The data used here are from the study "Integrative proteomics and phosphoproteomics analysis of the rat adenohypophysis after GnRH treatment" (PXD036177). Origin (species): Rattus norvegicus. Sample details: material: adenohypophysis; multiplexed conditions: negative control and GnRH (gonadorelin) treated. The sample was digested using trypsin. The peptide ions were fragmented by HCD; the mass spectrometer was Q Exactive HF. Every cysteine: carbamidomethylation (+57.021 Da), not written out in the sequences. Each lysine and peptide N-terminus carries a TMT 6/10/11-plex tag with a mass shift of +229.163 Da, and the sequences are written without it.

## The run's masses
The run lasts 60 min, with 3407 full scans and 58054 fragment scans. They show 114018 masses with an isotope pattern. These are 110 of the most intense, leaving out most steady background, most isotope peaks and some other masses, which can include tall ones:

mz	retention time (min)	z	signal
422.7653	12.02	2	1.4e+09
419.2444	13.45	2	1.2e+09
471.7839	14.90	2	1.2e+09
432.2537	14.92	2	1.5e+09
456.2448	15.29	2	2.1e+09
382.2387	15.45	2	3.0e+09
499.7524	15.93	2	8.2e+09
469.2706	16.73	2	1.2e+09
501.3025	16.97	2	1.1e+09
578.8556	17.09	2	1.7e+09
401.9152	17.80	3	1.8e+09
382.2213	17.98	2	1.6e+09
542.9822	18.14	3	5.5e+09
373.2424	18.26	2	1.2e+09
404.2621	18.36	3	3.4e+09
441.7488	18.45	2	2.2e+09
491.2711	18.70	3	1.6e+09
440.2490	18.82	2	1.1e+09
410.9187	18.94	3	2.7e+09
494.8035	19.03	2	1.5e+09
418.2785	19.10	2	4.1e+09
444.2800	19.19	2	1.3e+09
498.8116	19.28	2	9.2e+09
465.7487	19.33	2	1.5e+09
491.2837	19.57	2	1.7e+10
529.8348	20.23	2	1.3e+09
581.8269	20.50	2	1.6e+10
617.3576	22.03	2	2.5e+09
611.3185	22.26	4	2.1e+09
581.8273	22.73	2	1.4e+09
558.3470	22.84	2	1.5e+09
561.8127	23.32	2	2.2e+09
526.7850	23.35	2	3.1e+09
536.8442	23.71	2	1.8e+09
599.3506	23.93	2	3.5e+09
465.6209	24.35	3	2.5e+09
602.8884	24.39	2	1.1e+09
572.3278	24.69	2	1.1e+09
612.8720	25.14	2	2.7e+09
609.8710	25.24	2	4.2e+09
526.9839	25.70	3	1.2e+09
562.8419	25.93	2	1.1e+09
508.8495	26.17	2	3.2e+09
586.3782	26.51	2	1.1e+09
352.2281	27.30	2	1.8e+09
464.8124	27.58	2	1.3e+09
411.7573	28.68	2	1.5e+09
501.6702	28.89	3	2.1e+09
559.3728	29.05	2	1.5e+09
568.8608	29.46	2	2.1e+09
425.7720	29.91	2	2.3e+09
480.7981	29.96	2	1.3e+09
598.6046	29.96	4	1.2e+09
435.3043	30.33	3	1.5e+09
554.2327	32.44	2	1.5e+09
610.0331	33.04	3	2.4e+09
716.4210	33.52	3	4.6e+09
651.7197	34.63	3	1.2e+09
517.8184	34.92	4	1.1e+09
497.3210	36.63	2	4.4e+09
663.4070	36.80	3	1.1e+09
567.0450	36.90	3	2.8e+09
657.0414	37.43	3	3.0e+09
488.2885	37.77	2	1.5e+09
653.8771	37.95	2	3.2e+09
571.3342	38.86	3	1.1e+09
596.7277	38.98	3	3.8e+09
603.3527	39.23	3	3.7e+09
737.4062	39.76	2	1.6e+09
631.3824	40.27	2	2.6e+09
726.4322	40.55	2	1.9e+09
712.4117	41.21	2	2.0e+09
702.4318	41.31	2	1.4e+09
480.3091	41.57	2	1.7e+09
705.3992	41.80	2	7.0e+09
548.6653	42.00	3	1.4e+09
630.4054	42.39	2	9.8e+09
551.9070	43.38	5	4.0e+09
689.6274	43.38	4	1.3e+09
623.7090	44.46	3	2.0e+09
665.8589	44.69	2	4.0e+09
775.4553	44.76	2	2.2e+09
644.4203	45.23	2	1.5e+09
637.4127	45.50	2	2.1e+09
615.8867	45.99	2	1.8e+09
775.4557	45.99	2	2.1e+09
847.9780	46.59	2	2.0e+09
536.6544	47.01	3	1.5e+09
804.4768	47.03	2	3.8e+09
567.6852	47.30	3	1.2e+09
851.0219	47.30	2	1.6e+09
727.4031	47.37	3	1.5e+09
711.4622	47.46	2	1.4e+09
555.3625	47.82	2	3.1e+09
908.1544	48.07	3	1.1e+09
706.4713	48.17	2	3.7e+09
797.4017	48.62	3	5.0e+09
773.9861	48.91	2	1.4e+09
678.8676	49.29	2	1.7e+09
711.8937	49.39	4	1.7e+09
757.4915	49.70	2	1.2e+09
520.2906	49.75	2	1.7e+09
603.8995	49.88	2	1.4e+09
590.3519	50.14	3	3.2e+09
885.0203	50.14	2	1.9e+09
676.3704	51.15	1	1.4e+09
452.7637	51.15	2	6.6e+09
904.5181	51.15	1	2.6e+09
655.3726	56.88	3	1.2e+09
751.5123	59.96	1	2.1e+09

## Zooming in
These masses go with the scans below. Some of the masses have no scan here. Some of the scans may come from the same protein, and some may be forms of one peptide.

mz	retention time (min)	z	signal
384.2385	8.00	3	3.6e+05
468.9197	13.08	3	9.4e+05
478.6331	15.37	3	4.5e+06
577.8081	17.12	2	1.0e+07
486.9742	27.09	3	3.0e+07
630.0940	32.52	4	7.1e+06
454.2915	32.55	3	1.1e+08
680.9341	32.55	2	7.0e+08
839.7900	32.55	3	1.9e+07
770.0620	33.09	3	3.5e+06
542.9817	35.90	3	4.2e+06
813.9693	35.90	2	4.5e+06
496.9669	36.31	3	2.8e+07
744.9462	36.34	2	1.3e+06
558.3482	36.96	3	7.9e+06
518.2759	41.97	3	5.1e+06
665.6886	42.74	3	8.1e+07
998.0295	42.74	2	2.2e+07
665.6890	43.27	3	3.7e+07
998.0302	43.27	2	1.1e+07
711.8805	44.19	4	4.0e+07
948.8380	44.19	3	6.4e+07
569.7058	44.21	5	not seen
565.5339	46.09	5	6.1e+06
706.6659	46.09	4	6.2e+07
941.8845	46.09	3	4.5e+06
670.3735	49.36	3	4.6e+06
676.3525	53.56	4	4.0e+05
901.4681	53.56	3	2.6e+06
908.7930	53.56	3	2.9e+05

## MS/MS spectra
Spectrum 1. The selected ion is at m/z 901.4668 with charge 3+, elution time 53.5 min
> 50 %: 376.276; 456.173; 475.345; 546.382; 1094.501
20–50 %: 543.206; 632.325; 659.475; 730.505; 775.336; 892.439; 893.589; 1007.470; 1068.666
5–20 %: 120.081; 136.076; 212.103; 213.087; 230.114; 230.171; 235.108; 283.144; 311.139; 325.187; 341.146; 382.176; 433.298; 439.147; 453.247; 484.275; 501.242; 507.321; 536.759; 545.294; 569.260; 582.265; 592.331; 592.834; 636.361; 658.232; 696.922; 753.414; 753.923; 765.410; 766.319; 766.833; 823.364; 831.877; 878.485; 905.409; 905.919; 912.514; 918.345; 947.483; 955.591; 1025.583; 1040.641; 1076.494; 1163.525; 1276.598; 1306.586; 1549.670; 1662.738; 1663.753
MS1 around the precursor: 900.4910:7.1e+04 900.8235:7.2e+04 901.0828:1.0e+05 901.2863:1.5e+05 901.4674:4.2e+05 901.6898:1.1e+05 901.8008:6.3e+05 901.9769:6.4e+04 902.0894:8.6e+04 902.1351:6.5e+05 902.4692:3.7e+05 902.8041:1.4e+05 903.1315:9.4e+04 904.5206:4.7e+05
Best hit: WESPYDSPDQDLFYAIAVK
Confidence: 0.99
Alternative assignments: none
Protein: Sortilin-related receptor (Sorl1, P0DSP1)
Peak annotations: 376.28 (y1); 546.38 (y3); 475.35 (y2); 1094.50 (b7); 456.17 (internal PDQD); 1007.47 (b6); 730.51 (y5); 632.33 (b3); 892.44 (b5); 120.08 (immonium F); 230.17 (tag ion); 545.29 (b2); 1040.64 (y7); 341.15 (internal PDQ); 1549.67 (b11); 1076.49 (b7-H2O); 136.08 (immonium Y); 1306.59 (b9); 569.26 (internal PDQDL); 311.14 (internal FY); 283.14 (internal FY-CO); 213.09 (internal PD); 235.11 (internal YA); 382.18 (internal FYA)

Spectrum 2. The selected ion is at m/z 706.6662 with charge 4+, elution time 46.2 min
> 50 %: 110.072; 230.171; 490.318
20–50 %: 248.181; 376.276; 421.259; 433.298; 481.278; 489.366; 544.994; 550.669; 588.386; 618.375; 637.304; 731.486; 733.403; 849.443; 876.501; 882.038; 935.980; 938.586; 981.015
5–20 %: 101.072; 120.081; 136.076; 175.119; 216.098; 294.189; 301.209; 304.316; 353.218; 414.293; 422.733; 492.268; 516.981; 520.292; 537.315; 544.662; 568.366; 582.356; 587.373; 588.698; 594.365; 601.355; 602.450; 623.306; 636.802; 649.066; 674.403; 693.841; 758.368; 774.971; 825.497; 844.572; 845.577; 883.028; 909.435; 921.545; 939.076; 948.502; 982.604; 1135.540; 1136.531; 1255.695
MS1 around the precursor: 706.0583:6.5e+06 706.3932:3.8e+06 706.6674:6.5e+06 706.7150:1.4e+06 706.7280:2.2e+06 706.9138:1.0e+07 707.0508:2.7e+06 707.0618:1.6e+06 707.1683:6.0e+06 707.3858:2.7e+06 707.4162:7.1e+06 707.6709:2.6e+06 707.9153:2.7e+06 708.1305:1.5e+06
Best hit: ALPGHLKPFETLLSQN[+0.9840]QGGK
Confidence: 0.95
Alternative assignments: none
Protein: Glutathione S-transferase P (Gstp1, P04906)
Peak annotations: 490.32 (y3); 110.07 (immonium H); 230.17 (tag ion); 376.28 (y1); 733.40 (y5); 588.39 (b7++); 882.04 (b12++); 433.30 (y2); 618.38 (y4); 938.59 (b13++); 550.67 (b11+++); 825.50 (b11++); 414.29 (b2); 601.36 (y4-NH3); 948.50 (y7); 120.08 (immonium F); 216.10 (internal SQ); 101.07 (immonium Q); 353.22 (b5++); 301.21 (b1); 516.98 (b10+++); 568.37 (b4); 774.97 (b10++)

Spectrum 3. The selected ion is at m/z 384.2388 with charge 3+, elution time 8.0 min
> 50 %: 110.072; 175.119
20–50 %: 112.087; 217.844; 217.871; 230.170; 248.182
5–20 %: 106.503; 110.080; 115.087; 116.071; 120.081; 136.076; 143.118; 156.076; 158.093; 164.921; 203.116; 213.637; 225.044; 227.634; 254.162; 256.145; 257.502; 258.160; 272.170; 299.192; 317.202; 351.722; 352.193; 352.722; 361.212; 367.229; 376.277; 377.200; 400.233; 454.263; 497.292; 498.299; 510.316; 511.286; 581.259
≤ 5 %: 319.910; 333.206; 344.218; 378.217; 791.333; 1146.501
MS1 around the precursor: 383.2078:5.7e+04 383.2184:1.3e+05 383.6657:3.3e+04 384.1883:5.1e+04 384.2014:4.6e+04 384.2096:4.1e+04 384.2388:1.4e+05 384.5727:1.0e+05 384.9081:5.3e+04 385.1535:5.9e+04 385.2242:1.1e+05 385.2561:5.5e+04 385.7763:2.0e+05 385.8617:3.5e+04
Best hit: SHGLVRPR
Confidence: 0.90
Alternative assignments: none
Protein: Protein polybromo-1 (rCG_42310, A6KG07)
Peak annotations: 110.07 (immonium H); 175.12 (y1); 230.17 (tag ion); 112.09 (immonium R-NH3); 227.63 (b2++); 158.09 (y1-NH3); 510.32 (y4-NH3); 272.17 (y2); 511.29 (b3); 317.20 (b1); 256.15 (b3++); 454.26 (b2); 254.16 (y2-H2O)

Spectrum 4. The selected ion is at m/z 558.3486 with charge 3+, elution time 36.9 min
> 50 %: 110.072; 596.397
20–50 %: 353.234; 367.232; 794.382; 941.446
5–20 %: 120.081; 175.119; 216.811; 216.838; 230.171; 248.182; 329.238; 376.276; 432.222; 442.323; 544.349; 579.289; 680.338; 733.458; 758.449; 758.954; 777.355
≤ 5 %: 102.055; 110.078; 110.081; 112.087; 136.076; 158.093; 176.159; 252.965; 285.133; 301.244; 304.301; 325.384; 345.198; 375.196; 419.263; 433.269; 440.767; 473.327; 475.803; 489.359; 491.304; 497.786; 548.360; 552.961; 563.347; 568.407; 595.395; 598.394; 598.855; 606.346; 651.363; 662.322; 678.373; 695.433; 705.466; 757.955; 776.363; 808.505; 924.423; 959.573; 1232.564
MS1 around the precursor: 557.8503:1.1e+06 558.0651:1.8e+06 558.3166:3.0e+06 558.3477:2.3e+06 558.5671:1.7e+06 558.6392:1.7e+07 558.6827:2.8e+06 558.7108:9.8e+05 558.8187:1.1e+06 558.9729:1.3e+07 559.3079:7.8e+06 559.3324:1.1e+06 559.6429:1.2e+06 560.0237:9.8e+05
Best hit: DKYLFATK
Confidence: 0.90
Alternative assignments: none
Protein: Sortilin-related receptor (Sorl1, P0DSP1)
Peak annotations: 120.08 (immonium F); 230.17 (tag ion); 376.28 (y1); 695.43 (y4); 136.08 (immonium Y); 345.20 (b1); 548.36 (y3); 598.86 (b6++); 433.27 (b3++); 808.51 (y5); 563.35 (b5++)
Likely interfering peptide: VLPGHFNTFGAER, 3+, precursor 558.64. Ions: 175.12 (y1); 375.20 (y3); 432.22 (y4); 442.32 (b2); 579.29 (y5); 596.40 (b4); 680.34 (y6); 733.46 (b5); 794.38 (y7); 941.45 (y8)

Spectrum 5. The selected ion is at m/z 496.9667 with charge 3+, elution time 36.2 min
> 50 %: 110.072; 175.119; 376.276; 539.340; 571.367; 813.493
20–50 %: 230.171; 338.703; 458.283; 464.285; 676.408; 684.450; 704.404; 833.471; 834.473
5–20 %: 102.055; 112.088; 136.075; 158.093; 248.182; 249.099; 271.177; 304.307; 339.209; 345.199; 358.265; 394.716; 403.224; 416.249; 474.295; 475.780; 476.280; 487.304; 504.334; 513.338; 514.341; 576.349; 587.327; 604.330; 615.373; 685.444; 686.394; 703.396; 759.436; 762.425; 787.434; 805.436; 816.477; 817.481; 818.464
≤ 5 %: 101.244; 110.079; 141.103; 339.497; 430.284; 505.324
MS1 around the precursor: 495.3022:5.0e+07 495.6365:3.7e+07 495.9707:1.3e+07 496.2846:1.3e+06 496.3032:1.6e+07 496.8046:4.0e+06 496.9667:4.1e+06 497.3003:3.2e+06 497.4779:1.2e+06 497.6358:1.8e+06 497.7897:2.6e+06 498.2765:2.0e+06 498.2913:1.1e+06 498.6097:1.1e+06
Best hit: DILIEHYK
Confidence: 0.99
Alternative assignments: none
Protein: Protein polybromo-1 (rCG_42310, A6KG07)
Peak annotations: 110.07 (immonium H); 539.34 (y2); 376.28 (y1); 571.37 (b3); 813.49 (b5); 230.17 (tag ion); 684.45 (b4); 458.28 (b2); 338.70 (y3++); 102.06 (immonium E); 136.08 (immonium Y); 805.44 (y4); 403.22 (y4++); 345.20 (b1); 475.78 (b6++); 787.43 (y4-H2O); 358.27 (y1-H2O); 430.28 (a2)

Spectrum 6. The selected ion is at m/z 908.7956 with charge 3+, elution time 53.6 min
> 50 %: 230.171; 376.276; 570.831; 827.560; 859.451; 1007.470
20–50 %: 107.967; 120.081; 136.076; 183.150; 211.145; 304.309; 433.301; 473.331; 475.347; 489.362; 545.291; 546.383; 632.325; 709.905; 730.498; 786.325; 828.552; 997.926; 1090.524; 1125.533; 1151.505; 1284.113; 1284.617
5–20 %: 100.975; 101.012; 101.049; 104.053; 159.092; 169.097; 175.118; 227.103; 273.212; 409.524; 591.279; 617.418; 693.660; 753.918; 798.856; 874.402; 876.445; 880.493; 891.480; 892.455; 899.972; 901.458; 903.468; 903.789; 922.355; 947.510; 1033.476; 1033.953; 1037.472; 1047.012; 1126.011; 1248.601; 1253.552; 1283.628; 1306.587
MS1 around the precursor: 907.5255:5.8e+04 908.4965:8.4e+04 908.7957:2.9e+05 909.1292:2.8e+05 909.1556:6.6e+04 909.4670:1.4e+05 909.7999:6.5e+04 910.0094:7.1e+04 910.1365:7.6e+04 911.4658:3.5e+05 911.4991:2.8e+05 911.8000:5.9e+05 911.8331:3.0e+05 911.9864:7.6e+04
Relative to scan 1, this peptide measures about 21.99 Da heavier. The peaks in common include scan 1's b3, b5, b6, b9, y1, y2, y3 and y5.
Best hit: WESPYDSPDQDLFYAIAVK and a sodium ion in place of a proton (+21.982 Da), position not fixed by the fragments
Confidence: 0.90
Alternative assignments: none
Protein: Sortilin-related receptor (Sorl1, P0DSP1)
Peak annotations: 376.28 (y1); 230.17 (tag ion); 859.45 (y13++); 1007.47 (b6); 709.91 (y10++); 120.08 (immonium F); 546.38 (y3); 136.08 (immonium Y); 545.29 (b2); 1090.52 (y17++); 475.35 (y2); 632.33 (b3); 730.50 (y5); 1306.59 (b9); 892.46 (b5); 1047.01 (y16++); 159.09 (immonium W)

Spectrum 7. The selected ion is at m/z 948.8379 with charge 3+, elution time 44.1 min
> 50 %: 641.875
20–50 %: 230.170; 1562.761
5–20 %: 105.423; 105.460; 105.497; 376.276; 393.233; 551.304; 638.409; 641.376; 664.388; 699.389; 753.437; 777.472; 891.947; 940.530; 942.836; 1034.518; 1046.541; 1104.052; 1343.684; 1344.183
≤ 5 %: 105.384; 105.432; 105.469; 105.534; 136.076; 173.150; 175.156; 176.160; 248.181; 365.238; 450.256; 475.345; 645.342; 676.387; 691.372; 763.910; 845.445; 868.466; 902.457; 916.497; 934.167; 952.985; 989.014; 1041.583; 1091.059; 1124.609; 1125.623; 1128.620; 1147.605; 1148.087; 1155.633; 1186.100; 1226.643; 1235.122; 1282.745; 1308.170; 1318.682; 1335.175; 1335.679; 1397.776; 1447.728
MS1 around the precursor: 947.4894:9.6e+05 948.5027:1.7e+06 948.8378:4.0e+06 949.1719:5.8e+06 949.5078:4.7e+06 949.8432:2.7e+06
Best hit: YGTLIYTNYEN[+0.9840]GKDDYVK
Confidence: 0.99
Alternative assignments: none
Protein: Glutathione S-transferase P (Gstp1, P04906)
Peak annotations: 641.88 (y7++); 230.17 (tag ion); 1562.76 (b11); 638.41 (y3); 699.39 (y8++); 376.28 (y1); 777.47 (b5); 664.39 (b4); 1104.05 (b15++); 942.84 (parent-H2O+++); 753.44 (y4); 1034.52 (y13++); 393.23 (b1); 1046.54 (b14++); 940.53 (b6); 551.30 (b3); 136.08 (immonium Y); 1226.64 (y17++); 1091.06 (y14++); 1447.73 (b10); 1282.75 (y7); 952.99 (y12++); 868.47 (y5); 645.34 (internal N[+0.9840]GKD); 365.24 (a1); 450.26 (b2); 1041.58 (b7); 1155.63 (b8); 902.46 (y11++); 475.35 (y2); 845.45 (y10++); 763.91 (y9++); 1397.78 (y8); 1235.12 (b17++); 1318.68 (b9); 989.01 (b13++); 1147.61 (y15++)

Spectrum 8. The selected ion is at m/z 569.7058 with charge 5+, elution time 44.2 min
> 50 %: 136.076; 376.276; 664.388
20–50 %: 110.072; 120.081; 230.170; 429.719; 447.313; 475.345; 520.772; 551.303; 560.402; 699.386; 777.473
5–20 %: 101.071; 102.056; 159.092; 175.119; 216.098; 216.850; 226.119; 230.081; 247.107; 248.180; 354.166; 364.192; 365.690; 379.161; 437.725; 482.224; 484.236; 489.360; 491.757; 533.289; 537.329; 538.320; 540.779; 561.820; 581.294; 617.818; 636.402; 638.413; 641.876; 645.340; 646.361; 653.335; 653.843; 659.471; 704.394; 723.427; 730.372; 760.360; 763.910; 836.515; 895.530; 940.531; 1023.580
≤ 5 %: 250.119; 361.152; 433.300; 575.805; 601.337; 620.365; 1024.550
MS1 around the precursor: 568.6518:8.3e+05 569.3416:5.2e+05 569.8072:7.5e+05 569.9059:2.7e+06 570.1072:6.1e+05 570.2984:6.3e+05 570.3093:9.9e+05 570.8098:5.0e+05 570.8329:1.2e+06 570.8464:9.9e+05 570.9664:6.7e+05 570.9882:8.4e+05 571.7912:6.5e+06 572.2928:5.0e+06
Same neutral mass as scan 7, in a different charge state and at about the same time. The peaks in common include that scan's b5, b6, y1, y2, y3, y7++, y8++ and y9++.
Best hit: YGTLIYTNYEN[+0.9840]GKDDYVK
Confidence: 0.98
Alternative assignments: none
Protein: Glutathione S-transferase P (Gstp1, P04906)
Peak annotations: 136.08 (immonium Y); 376.28 (y1); 664.39 (b4); 777.47 (b5); 475.35 (y2); 699.39 (y8++); 551.30 (b3); 230.17 (tag ion); 641.88 (y7++); 102.06 (immonium E); 763.91 (y9++); 940.53 (b6); 1023.58 (b7-H2O); 533.29 (b3-H2O); 638.41 (y3); 645.34 (internal N[+0.9840]GKD); 216.10 (internal TN); 379.16 (internal YTN); 361.15 (internal YTN-H2O)

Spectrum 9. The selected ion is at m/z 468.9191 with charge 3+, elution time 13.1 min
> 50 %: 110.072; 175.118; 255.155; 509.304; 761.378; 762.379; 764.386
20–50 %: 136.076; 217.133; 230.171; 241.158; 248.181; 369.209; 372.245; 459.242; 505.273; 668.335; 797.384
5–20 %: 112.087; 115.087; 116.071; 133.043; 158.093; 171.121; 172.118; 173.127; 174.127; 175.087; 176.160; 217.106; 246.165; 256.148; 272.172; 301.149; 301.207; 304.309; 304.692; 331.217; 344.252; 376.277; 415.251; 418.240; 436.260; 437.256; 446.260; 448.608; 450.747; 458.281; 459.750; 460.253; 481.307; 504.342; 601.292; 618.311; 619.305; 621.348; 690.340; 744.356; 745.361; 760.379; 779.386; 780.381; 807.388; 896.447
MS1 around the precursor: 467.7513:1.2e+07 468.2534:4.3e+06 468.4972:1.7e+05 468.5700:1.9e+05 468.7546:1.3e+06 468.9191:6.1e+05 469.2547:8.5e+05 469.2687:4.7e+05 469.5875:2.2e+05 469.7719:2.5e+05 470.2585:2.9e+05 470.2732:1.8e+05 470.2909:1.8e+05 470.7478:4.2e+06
Best hit: AAHVEYSTAAR
Confidence: 0.99
Alternative assignments: none
Protein: Elongation factor Tu, mitochondrial (Tufm, P85834)
Peak annotations: 110.07 (immonium H); 509.30 (b3); 175.12 (y1); 255.16 (b3++); 372.25 (b2); 230.17 (tag ion); 668.34 (y6); 797.38 (y7); 505.27 (y5); 136.08 (immonium Y); 369.21 (b5++); 112.09 (immonium R-NH3); 158.09 (y1-NH3); 304.69 (b4++); 481.31 (a3); 301.21 (b1); 344.25 (a2); 896.45 (y8); 418.24 (y4); 450.75 (b6++)

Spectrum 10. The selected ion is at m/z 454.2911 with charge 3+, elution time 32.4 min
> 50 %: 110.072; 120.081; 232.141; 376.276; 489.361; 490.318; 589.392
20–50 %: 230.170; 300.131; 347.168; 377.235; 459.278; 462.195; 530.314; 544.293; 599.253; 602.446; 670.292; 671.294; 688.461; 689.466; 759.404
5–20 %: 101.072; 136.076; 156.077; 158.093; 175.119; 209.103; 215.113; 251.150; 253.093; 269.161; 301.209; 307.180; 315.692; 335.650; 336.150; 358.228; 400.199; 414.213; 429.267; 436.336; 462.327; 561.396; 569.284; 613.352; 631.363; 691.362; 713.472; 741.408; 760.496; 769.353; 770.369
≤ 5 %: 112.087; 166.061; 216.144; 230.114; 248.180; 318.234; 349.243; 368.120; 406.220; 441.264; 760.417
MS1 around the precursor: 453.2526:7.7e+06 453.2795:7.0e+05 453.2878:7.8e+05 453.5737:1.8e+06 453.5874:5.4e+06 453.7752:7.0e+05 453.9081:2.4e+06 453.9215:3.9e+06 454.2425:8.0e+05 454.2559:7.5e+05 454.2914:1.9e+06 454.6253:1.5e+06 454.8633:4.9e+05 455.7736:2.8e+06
Best hit: QTATQLLK
Confidence: 0.99
Alternative assignments: none
Protein: Large ribosomal subunit protein eL8 (Rpl7a, P62425)
Peak annotations: 489.36 (y2); 376.28 (y1); 230.17 (tag ion); 530.31 (b3); 459.28 (b2); 602.45 (y3); 613.35 (b4-H2O); 101.07 (immonium Q); 631.36 (b4); 358.23 (b1); 741.41 (b5-H2O); 713.47 (y4-NH3); 441.26 (b2-H2O)
Likely interfering peptide: FLVVAHDDGR, 3+, precursor 453.25. Ions: 175.12 (y1); 232.14 (y2); 347.17 (y3); 462.20 (y4); 589.39 (b3); 599.25 (y5); 670.29 (y6); 688.46 (b4)

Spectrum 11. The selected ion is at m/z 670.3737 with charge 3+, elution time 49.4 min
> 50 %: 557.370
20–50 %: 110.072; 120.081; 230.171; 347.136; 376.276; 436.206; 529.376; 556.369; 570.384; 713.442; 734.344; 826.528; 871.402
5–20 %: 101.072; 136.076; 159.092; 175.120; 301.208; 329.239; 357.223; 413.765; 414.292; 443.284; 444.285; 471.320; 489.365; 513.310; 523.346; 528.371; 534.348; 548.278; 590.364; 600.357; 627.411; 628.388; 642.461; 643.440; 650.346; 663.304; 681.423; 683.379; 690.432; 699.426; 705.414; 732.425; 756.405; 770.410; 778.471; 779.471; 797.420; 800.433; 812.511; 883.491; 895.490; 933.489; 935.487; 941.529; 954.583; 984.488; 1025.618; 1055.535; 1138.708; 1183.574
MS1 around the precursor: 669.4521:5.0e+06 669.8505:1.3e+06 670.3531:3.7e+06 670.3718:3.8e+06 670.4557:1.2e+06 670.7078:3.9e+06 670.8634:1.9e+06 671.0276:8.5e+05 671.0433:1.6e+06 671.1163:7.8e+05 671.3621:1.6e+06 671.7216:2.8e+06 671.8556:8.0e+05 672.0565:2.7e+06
Best hit: LEQLLQALHADSQASR
Confidence: 0.99
Alternative assignments: none
Protein: Diacylglycerol kinase (Dgkh, D3ZSZ6)
Peak annotations: 713.44 (b4); 734.34 (y7); 871.40 (y8); 110.07 (immonium H); 230.17 (tag ion); 436.21 (y8++); 826.53 (b5); 548.28 (y5); 600.36 (b3); 1025.62 (b7); 663.30 (y6); 101.07 (immonium Q); 954.58 (b6); 1138.71 (b8); 984.49 (y9); 175.12 (y1); 1055.54 (y10); 1183.57 (y11)

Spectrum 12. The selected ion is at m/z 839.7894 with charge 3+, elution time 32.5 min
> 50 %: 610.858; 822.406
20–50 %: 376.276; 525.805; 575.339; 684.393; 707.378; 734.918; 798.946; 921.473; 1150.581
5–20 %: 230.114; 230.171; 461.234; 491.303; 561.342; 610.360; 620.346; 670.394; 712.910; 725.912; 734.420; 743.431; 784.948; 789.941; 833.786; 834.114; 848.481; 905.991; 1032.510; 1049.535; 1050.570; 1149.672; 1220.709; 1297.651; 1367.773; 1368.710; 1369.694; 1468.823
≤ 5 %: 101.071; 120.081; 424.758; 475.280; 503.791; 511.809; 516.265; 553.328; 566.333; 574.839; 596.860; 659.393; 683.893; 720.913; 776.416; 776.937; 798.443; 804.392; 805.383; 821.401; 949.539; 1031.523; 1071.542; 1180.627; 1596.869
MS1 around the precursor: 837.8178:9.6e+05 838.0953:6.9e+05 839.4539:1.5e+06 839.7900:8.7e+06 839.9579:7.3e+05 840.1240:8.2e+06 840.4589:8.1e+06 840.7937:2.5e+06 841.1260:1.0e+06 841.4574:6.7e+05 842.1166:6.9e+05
Best hit: KTCTTVAFTQVN[+0.9840]SEDK
Confidence: 0.99
Alternative assignments: none
Protein: Large ribosomal subunit protein eL8 (Rpl7a, P62425)
Peak annotations: 822.41 (y5); 610.86 (b7++); 684.39 (b8++); 575.34 (b6++); 707.38 (y4); 921.47 (y6); 798.95 (b10++); 734.92 (b9++); 376.28 (y1); 525.81 (b5++); 1150.58 (y8); 789.94 (b10-H2O++); 725.91 (b9-H2O++); 848.48 (b11++); 834.11 (parent-NH3+++); 620.35 (y3); 1220.71 (b7); 491.30 (y2); 1049.54 (y7); 230.17 (tag ion); 905.99 (b12++); 1297.65 (y9); 230.11 (internal TQ); 1149.67 (b6); 1032.51 (y7-NH3); 833.79 (parent-H2O+++); 1367.77 (b8); 1468.82 (b9); 566.33 (b6-H2O++); 475.28 (b4++); 805.38 (y5-NH3); 516.27 (y7-H2O++); 101.07 (immonium Q); 120.08 (immonium F); 804.39 (y5-H2O); 1031.52 (y7-H2O); 424.76 (b3++); 1071.54 (b15++)

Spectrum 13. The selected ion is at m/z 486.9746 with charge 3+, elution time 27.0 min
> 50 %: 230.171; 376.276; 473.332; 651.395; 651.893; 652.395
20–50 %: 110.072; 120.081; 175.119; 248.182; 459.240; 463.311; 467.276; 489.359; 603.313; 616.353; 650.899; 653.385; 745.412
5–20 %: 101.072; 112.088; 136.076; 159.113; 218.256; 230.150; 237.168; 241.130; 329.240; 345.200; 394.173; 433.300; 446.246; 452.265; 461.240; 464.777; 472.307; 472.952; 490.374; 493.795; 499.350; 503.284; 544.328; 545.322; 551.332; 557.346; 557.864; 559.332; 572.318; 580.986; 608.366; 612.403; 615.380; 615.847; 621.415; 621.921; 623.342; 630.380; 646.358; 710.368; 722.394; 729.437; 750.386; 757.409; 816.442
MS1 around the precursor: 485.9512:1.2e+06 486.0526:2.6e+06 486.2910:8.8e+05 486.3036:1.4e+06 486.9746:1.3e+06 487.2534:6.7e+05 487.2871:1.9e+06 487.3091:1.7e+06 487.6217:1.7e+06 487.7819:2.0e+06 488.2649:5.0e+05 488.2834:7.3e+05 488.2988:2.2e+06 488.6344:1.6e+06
Best hit: DSLALTRPK
Confidence: 0.99
Alternative assignments: none
Protein: Sortilin-related receptor (Sorl1, P0DSP1)
Peak annotations: 376.28 (y1); 230.17 (tag ion); 473.33 (y2); 616.35 (b4); 345.20 (b1); 557.86 (y8++); 729.44 (b5); 545.32 (b3); 493.80 (b7++); 612.40 (y3-NH3); 112.09 (immonium R-NH3); 237.17 (y2++)

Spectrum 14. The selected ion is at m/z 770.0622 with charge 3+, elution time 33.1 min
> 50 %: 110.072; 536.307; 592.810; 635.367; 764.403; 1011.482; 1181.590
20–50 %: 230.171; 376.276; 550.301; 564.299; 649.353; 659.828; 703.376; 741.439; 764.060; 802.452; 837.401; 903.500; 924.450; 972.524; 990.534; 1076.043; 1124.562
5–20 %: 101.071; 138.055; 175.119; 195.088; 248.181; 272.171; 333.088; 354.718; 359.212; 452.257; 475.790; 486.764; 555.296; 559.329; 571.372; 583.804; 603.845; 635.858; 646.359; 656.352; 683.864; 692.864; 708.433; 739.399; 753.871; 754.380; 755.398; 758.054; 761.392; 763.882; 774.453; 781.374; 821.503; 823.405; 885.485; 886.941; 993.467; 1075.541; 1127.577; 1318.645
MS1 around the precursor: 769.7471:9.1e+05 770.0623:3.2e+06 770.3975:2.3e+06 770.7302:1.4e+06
Best hit: ESLSGVTSHGLSCEVCK
Confidence: 0.99
Alternative assignments: none
Protein: Diacylglycerol kinase (Dgkh, D3ZSZ6)
Peak annotations: 592.81 (b10++); 110.07 (immonium H); 1011.48 (y6); 1181.59 (y8); 536.31 (y2); 635.37 (y3); 990.53 (b8); 649.35 (b11++); 924.45 (y5); 230.17 (tag ion); 376.28 (y1); 659.83 (y9++); 802.45 (b6); 764.06 (parent-H2O+++); 903.50 (b7); 1124.56 (y7); 703.38 (b5); 837.40 (b14++); 972.52 (b8-H2O); 564.30 (b9++); 555.30 (b9-H2O++); 683.86 (b12-H2O++); 692.86 (b12++); 359.21 (b1); 886.94 (b15++); 774.45 (a6); 823.41 (y13-NH3++); 559.33 (b3); 753.87 (y11++); 646.36 (b4); 583.80 (b10-H2O++); 195.09 (internal HG); 1127.58 (b9); 763.88 (b13-H2O++); 1318.65 (y9); 885.49 (b7-H2O); 993.47 (y6-H2O)

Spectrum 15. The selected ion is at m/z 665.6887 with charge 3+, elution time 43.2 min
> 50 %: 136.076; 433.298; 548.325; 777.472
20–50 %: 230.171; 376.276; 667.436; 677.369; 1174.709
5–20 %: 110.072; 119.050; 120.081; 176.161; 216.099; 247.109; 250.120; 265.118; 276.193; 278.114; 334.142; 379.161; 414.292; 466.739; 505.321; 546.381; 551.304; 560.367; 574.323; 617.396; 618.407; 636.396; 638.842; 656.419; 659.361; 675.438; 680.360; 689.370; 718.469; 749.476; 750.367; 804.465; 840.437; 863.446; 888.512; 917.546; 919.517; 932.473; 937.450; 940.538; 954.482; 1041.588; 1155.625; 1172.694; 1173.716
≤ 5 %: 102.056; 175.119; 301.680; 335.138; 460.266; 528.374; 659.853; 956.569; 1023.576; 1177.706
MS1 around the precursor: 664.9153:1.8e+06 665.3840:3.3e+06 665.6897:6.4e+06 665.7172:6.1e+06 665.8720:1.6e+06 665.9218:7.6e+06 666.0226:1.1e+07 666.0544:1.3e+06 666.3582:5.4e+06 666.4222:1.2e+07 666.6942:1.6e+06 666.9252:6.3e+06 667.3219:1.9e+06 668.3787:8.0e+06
Against scan 7, the neutral mass is about 849.45 Da lighter. Shared peaks include that scan's b3, b5, b6, b7, b8 and y1. Shifted by that mass: that scan's y7 to 433.30 (y2 here), y8 to 548.33 (y3 here).
Best hit: YGTLIYTNYEN[+0.9840]GK
Confidence: 0.99
Alternative assignments: none
Protein: Glutathione S-transferase P (Gstp1, P04906)
Peak annotations: 136.08 (immonium Y); 433.30 (y2); 777.47 (b5); 548.33 (y3); 677.37 (y4); 230.17 (tag ion); 376.28 (y1); 940.54 (b6); 551.30 (b3); 840.44 (y5); 265.12 (internal YT); 1155.63 (b8); 659.36 (y4-H2O); 216.10 (internal TN); 247.11 (internal YT-H2O); 250.12 (internal NY-CO); 749.48 (a5); 937.45 (y6-NH3); 278.11 (internal NY); 954.48 (y6); 379.16 (internal YTN); 1041.59 (b7); 102.06 (immonium E); 1023.58 (b7-H2O)

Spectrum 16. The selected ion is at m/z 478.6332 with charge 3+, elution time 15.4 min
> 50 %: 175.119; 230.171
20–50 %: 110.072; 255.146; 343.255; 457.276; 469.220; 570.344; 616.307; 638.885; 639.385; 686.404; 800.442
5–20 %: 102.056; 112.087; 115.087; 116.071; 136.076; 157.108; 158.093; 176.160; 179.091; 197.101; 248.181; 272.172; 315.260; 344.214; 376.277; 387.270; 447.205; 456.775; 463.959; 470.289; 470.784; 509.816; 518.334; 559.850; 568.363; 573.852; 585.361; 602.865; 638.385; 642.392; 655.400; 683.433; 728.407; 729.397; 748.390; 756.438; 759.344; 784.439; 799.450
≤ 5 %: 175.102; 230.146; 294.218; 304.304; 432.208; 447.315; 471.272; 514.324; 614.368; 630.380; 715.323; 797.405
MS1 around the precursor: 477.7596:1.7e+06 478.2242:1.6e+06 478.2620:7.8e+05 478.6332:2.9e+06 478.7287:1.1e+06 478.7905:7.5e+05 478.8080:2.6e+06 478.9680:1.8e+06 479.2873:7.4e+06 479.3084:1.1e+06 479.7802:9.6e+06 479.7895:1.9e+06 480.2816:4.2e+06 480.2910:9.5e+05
Best hit: KVSTSGQIR
Confidence: 0.99
Alternative assignments: none
Protein: Diacylglycerol kinase (Dgkh, D3ZSZ6)
Peak annotations: 175.12 (y1); 230.17 (tag ion); 158.09 (y1-NH3); 573.85 (b7++); 387.27 (b3++); 112.09 (immonium R-NH3); 509.82 (b6++); 748.39 (y7); 157.11 (y1-H2O); 294.22 (b1++); 630.38 (b8++)

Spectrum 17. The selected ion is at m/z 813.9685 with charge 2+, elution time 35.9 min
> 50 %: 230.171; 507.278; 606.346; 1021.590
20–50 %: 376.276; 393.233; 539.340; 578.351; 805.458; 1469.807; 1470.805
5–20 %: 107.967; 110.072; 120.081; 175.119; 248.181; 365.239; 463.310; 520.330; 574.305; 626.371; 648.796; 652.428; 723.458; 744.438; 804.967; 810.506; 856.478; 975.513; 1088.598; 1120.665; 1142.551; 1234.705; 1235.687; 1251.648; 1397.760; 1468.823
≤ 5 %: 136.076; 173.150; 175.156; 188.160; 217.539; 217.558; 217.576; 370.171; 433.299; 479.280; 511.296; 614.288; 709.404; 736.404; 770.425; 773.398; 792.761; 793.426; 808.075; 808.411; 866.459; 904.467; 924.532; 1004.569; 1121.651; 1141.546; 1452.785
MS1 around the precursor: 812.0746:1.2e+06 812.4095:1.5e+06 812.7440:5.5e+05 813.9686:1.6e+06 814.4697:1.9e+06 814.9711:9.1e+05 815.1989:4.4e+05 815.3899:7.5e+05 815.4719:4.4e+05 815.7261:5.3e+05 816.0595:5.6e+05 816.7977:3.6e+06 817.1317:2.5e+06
Best hit: YNVPNSAIYK
Confidence: 0.99
Alternative assignments: none
Protein: Protein polybromo-1 (rCG_42310, A6KG07)
Peak annotations: 1021.59 (y7); 606.35 (b3); 230.17 (tag ion); 507.28 (b2); 578.35 (a3); 376.28 (y1); 539.34 (y2); 393.23 (b1); 805.46 (parent-NH3++); 652.43 (y3); 1234.71 (y9); 1088.60 (b8); 975.51 (b7); 804.97 (parent-H2O++); 365.24 (a1); 1120.67 (y8); 810.51 (y5); 1251.65 (b9); 723.46 (y4); 479.28 (a2); 370.17 (internal PNSA); 904.47 (b6); 924.53 (y6); 136.08 (immonium Y); 511.30 (y7++); 1004.57 (y7-NH3)

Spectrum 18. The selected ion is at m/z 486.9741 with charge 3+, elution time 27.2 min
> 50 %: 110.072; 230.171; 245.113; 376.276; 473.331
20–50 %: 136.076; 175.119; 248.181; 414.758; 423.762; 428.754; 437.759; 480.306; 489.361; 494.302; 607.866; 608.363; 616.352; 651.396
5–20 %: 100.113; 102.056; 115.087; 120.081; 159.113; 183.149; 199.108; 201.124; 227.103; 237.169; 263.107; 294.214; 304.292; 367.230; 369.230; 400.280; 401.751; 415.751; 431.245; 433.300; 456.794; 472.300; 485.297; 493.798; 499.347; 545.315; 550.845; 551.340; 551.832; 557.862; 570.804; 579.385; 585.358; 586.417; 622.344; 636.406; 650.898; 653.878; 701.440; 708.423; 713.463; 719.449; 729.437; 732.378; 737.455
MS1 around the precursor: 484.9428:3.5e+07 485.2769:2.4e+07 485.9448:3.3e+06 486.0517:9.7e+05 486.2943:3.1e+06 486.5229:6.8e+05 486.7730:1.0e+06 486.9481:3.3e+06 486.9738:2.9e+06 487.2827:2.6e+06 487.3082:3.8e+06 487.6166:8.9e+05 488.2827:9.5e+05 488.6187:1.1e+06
Same precursor as scan 13 and at about the same time. Recurring here: that scan's b3, b4, b5, b7++, y1, y2, y2++ and y8++.
Best hit: DSLALTRPK
Confidence: 0.99
Alternative assignments: none
Protein: Sortilin-related receptor (Sorl1, P0DSP1)
Peak annotations: 376.28 (y1); 473.33 (y2); 230.17 (tag ion); 616.35 (b4); 493.80 (b7++); 237.17 (y2++); 557.86 (y8++); 545.32 (b3); 729.44 (b5); 701.44 (a5)

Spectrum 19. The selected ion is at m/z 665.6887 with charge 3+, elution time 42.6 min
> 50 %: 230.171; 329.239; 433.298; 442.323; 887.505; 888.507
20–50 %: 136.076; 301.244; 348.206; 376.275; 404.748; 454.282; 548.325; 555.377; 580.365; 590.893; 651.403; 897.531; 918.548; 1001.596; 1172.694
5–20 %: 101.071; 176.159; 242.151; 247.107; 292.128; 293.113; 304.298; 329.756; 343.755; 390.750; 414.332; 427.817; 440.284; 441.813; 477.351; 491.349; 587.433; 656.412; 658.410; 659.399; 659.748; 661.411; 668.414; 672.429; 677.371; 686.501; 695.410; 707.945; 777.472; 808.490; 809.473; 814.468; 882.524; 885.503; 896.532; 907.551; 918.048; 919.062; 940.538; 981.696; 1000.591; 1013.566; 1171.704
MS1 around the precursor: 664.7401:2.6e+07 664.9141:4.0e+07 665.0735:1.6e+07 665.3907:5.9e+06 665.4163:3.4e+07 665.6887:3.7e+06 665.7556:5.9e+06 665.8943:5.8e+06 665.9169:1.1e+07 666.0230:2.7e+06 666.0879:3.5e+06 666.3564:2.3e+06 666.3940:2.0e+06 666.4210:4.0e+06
Same precursor as scan 15. The peaks in common include that scan's b5, b6, y1, y2, y3 and y4.
Best hit: YGTLIYTNYEN[+0.9840]GK
Confidence: 0.99
Alternative assignments: none
Protein: Glutathione S-transferase P (Gstp1, P04906)
Peak annotations: 433.30 (y2); 230.17 (tag ion); 136.08 (immonium Y); 548.33 (y3); 376.28 (y1); 777.47 (b5); 677.37 (y4); 940.54 (b6)

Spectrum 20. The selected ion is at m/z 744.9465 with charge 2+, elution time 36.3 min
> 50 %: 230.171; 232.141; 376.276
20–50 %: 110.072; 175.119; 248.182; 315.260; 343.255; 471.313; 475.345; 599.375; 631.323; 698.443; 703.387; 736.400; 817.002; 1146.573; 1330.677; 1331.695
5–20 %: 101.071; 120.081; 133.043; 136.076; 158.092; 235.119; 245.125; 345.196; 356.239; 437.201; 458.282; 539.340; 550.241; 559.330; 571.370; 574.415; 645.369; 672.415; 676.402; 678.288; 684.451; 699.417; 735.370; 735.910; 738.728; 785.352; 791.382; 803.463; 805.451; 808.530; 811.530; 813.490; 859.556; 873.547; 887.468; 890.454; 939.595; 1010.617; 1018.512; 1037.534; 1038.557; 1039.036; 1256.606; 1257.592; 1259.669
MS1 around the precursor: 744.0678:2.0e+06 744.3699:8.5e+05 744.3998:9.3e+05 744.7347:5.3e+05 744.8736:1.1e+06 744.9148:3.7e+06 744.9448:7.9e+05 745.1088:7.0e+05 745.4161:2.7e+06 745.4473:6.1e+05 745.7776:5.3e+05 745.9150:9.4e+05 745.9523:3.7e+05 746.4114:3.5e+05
The same neutral mass as scan 5, in a different charge state and at about the same time. Shared peaks include that scan's b1, b2, b3, b4, b5, y1, y2 and y4.
Best hit: DILIEHYK
Confidence: 0.99
Alternative assignments: none
Protein: Protein polybromo-1 (rCG_42310, A6KG07)
Peak annotations: 230.17 (tag ion); 376.28 (y1); 110.07 (immonium H); 571.37 (b3); 813.49 (b5); 805.45 (y4); 676.40 (y3); 458.28 (b2); 539.34 (y2); 345.20 (b1); 136.08 (immonium Y); 684.45 (b4)
Likely interfering peptide: EISIMQQCDSPHVVK, 3+, precursor 743.73. Ions: 475.35 (y2); 559.33 (b3); 574.42 (y3); 672.42 (b4); 808.53 (y5)

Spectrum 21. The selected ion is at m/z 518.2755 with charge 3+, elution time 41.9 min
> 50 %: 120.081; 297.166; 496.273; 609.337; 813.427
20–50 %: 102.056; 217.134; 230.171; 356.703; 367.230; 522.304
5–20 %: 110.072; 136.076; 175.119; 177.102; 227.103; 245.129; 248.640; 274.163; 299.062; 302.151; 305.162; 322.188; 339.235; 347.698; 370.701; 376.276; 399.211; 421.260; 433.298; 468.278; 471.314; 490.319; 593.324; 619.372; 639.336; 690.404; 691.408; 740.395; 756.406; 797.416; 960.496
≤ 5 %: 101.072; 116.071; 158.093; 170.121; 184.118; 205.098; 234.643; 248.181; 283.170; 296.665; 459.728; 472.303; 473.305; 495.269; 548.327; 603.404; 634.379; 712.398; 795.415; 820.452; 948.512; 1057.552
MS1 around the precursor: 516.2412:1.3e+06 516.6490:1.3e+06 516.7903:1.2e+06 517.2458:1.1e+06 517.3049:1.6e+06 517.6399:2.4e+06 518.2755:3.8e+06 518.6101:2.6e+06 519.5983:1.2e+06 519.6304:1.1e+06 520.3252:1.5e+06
Best hit: HEPFGFSTVFR
Confidence: 0.99
Alternative assignments: none
Protein: Sortilin-related receptor (Sorl1, P0DSP1)
Peak annotations: 496.27 (b2); 297.17 (b3++); 120.08 (immonium F); 813.43 (y7); 609.34 (y5); 367.23 (b1); 230.17 (tag ion); 217.13 (internal PF-CO); 522.30 (y4); 102.06 (immonium E); 248.64 (b2++); 175.12 (y1); 797.42 (b5); 756.41 (y6); 960.50 (y8); 399.21 (b5++); 421.26 (y3); 305.16 (y2-NH3); 322.19 (y2); 177.10 (internal FG-CO); 468.28 (a2); 339.24 (a1); 110.07 (immonium H); 740.40 (b4); 370.70 (b4++); 227.10 (internal EP); 593.32 (b3); 245.13 (internal PF); 302.15 (internal PFG); 712.40 (a4); 158.09 (y1-NH3); 184.12 (b1++); 795.42 (y7-H2O); 205.10 (internal FG); 1057.55 (y9)

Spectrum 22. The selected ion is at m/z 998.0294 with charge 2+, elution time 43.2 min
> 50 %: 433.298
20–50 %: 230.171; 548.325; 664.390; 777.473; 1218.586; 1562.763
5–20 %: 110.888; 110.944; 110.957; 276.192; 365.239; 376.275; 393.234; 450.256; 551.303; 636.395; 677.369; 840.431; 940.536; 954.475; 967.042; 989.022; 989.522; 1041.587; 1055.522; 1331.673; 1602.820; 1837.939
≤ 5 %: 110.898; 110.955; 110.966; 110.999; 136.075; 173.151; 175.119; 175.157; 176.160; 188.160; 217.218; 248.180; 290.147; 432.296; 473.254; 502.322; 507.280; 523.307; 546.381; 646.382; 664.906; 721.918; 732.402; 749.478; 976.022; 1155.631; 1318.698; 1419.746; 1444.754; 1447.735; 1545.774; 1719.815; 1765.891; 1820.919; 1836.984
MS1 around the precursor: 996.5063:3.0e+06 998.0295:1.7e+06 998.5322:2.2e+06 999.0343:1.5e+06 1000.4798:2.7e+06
The same neutral mass as scan 15, in a different charge state and at about the same time. Shared peaks include that scan's b7, b8, y1, y2, y3, y4, y5 and y6.
Best hit: YGTLIYTNYEN[+0.9840]GK
Confidence: 0.99
Alternative assignments: none
Protein: Glutathione S-transferase P (Gstp1, P04906)
Peak annotations: 433.30 (y2); 230.17 (tag ion); 777.47 (b5); 664.39 (b4); 548.33 (y3); 1218.59 (y8); 1562.76 (b11); 989.52 (parent-NH3++); 551.30 (b3); 393.23 (b1); 940.54 (b6); 1055.52 (y7); 989.02 (parent-H2O++); 376.28 (y1); 954.48 (y6); 1331.67 (y9); 450.26 (b2); 840.43 (y5); 1041.59 (b7); 677.37 (y4); 365.24 (a1); 636.40 (a4); 1602.82 (y12); 1447.74 (b10); 1155.63 (b8); 749.48 (a5); 1444.75 (y10); 523.31 (a3); 1318.70 (b9); 646.38 (b4-H2O); 136.08 (immonium Y); 1419.75 (a10)

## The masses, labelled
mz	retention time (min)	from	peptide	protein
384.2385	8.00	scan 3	SHGLVRPR	Protein polybromo-1 (A6KG07)
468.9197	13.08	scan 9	AAHVEYSTAAR	Tufm
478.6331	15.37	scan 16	KVSTSGQIR	Dgkh
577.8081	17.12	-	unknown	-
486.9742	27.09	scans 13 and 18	DSLALTRPK	Sorl1
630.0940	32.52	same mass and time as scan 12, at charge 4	KTCTTVAFTQVN[+0.9840]SEDK	Rpl7a
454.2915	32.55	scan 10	QTATQLLK	Rpl7a
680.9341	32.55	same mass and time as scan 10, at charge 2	QTATQLLK	Rpl7a
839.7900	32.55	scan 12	KTCTTVAFTQVN[+0.9840]SEDK	Rpl7a
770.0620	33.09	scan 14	ESLSGVTSHGLSCEVCK	Dgkh
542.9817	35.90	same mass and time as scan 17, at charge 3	YNVPNSAIYK	Protein polybromo-1 (A6KG07)
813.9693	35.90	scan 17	YNVPNSAIYK	Protein polybromo-1 (A6KG07)
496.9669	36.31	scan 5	DILIEHYK	Protein polybromo-1 (A6KG07)
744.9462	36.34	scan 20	DILIEHYK	Protein polybromo-1 (A6KG07)
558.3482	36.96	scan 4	DKYLFATK	Sorl1
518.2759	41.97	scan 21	HEPFGFSTVFR	Sorl1
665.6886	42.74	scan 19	YGTLIYTNYEN[+0.9840]GK	Gstp1
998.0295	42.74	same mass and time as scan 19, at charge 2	YGTLIYTNYEN[+0.9840]GK	Gstp1
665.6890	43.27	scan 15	YGTLIYTNYEN[+0.9840]GK	Gstp1
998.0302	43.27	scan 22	YGTLIYTNYEN[+0.9840]GK	Gstp1
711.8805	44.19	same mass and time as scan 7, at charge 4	YGTLIYTNYEN[+0.9840]GKDDYVK	Gstp1
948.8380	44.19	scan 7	YGTLIYTNYEN[+0.9840]GKDDYVK	Gstp1
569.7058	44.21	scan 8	YGTLIYTNYEN[+0.9840]GKDDYVK	Gstp1
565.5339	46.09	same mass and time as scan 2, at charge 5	ALPGHLKPFETLLSQN[+0.9840]QGGK	Gstp1
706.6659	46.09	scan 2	ALPGHLKPFETLLSQN[+0.9840]QGGK	Gstp1
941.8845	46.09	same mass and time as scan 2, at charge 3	ALPGHLKPFETLLSQN[+0.9840]QGGK	Gstp1
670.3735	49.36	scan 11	LEQLLQALHADSQASR	Dgkh
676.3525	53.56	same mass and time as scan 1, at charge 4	WESPYDSPDQDLFYAIAVK	Sorl1
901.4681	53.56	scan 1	WESPYDSPDQDLFYAIAVK	Sorl1
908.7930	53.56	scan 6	WESPYDSPDQDLFYAIAVK, carrying a sodium ion in place of a proton (+21.982 Da) at an undetermined site	Sorl1

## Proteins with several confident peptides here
- Scans 1, 4, 6, 13, 18 and 21: 4 peptides of Sortilin-related receptor (Sorl1, P0DSP1). These scans cover residues 123-131, 269-279, 304-311 and 1953-1971 of its 2215 residues.
- Scans 2, 7, 8, 15, 19 and 22: 3 peptides of Glutathione S-transferase P (Gstp1, P04906). These scans cover residues 104-141 of its 210 residues.
- Scans 3, 5, 17 and 20: 3 peptides of Protein polybromo-1 (rCG_42310, A6KG07). These scans cover residues 397-406, 1103-1110 and 1469-1476 of its 1894 residues.
- Scans 10 and 12: 2 peptides of Large ribosomal subunit protein eL8 (Rpl7a, P62425). These scans cover residues 90-97 and 197-212 of its 266 residues.
- Scans 11, 14 and 16: 3 peptides of Diacylglycerol kinase (Dgkh, D3ZSZ6). These scans cover residues 245-253, 385-401 and 745-760 of its 1404 residues.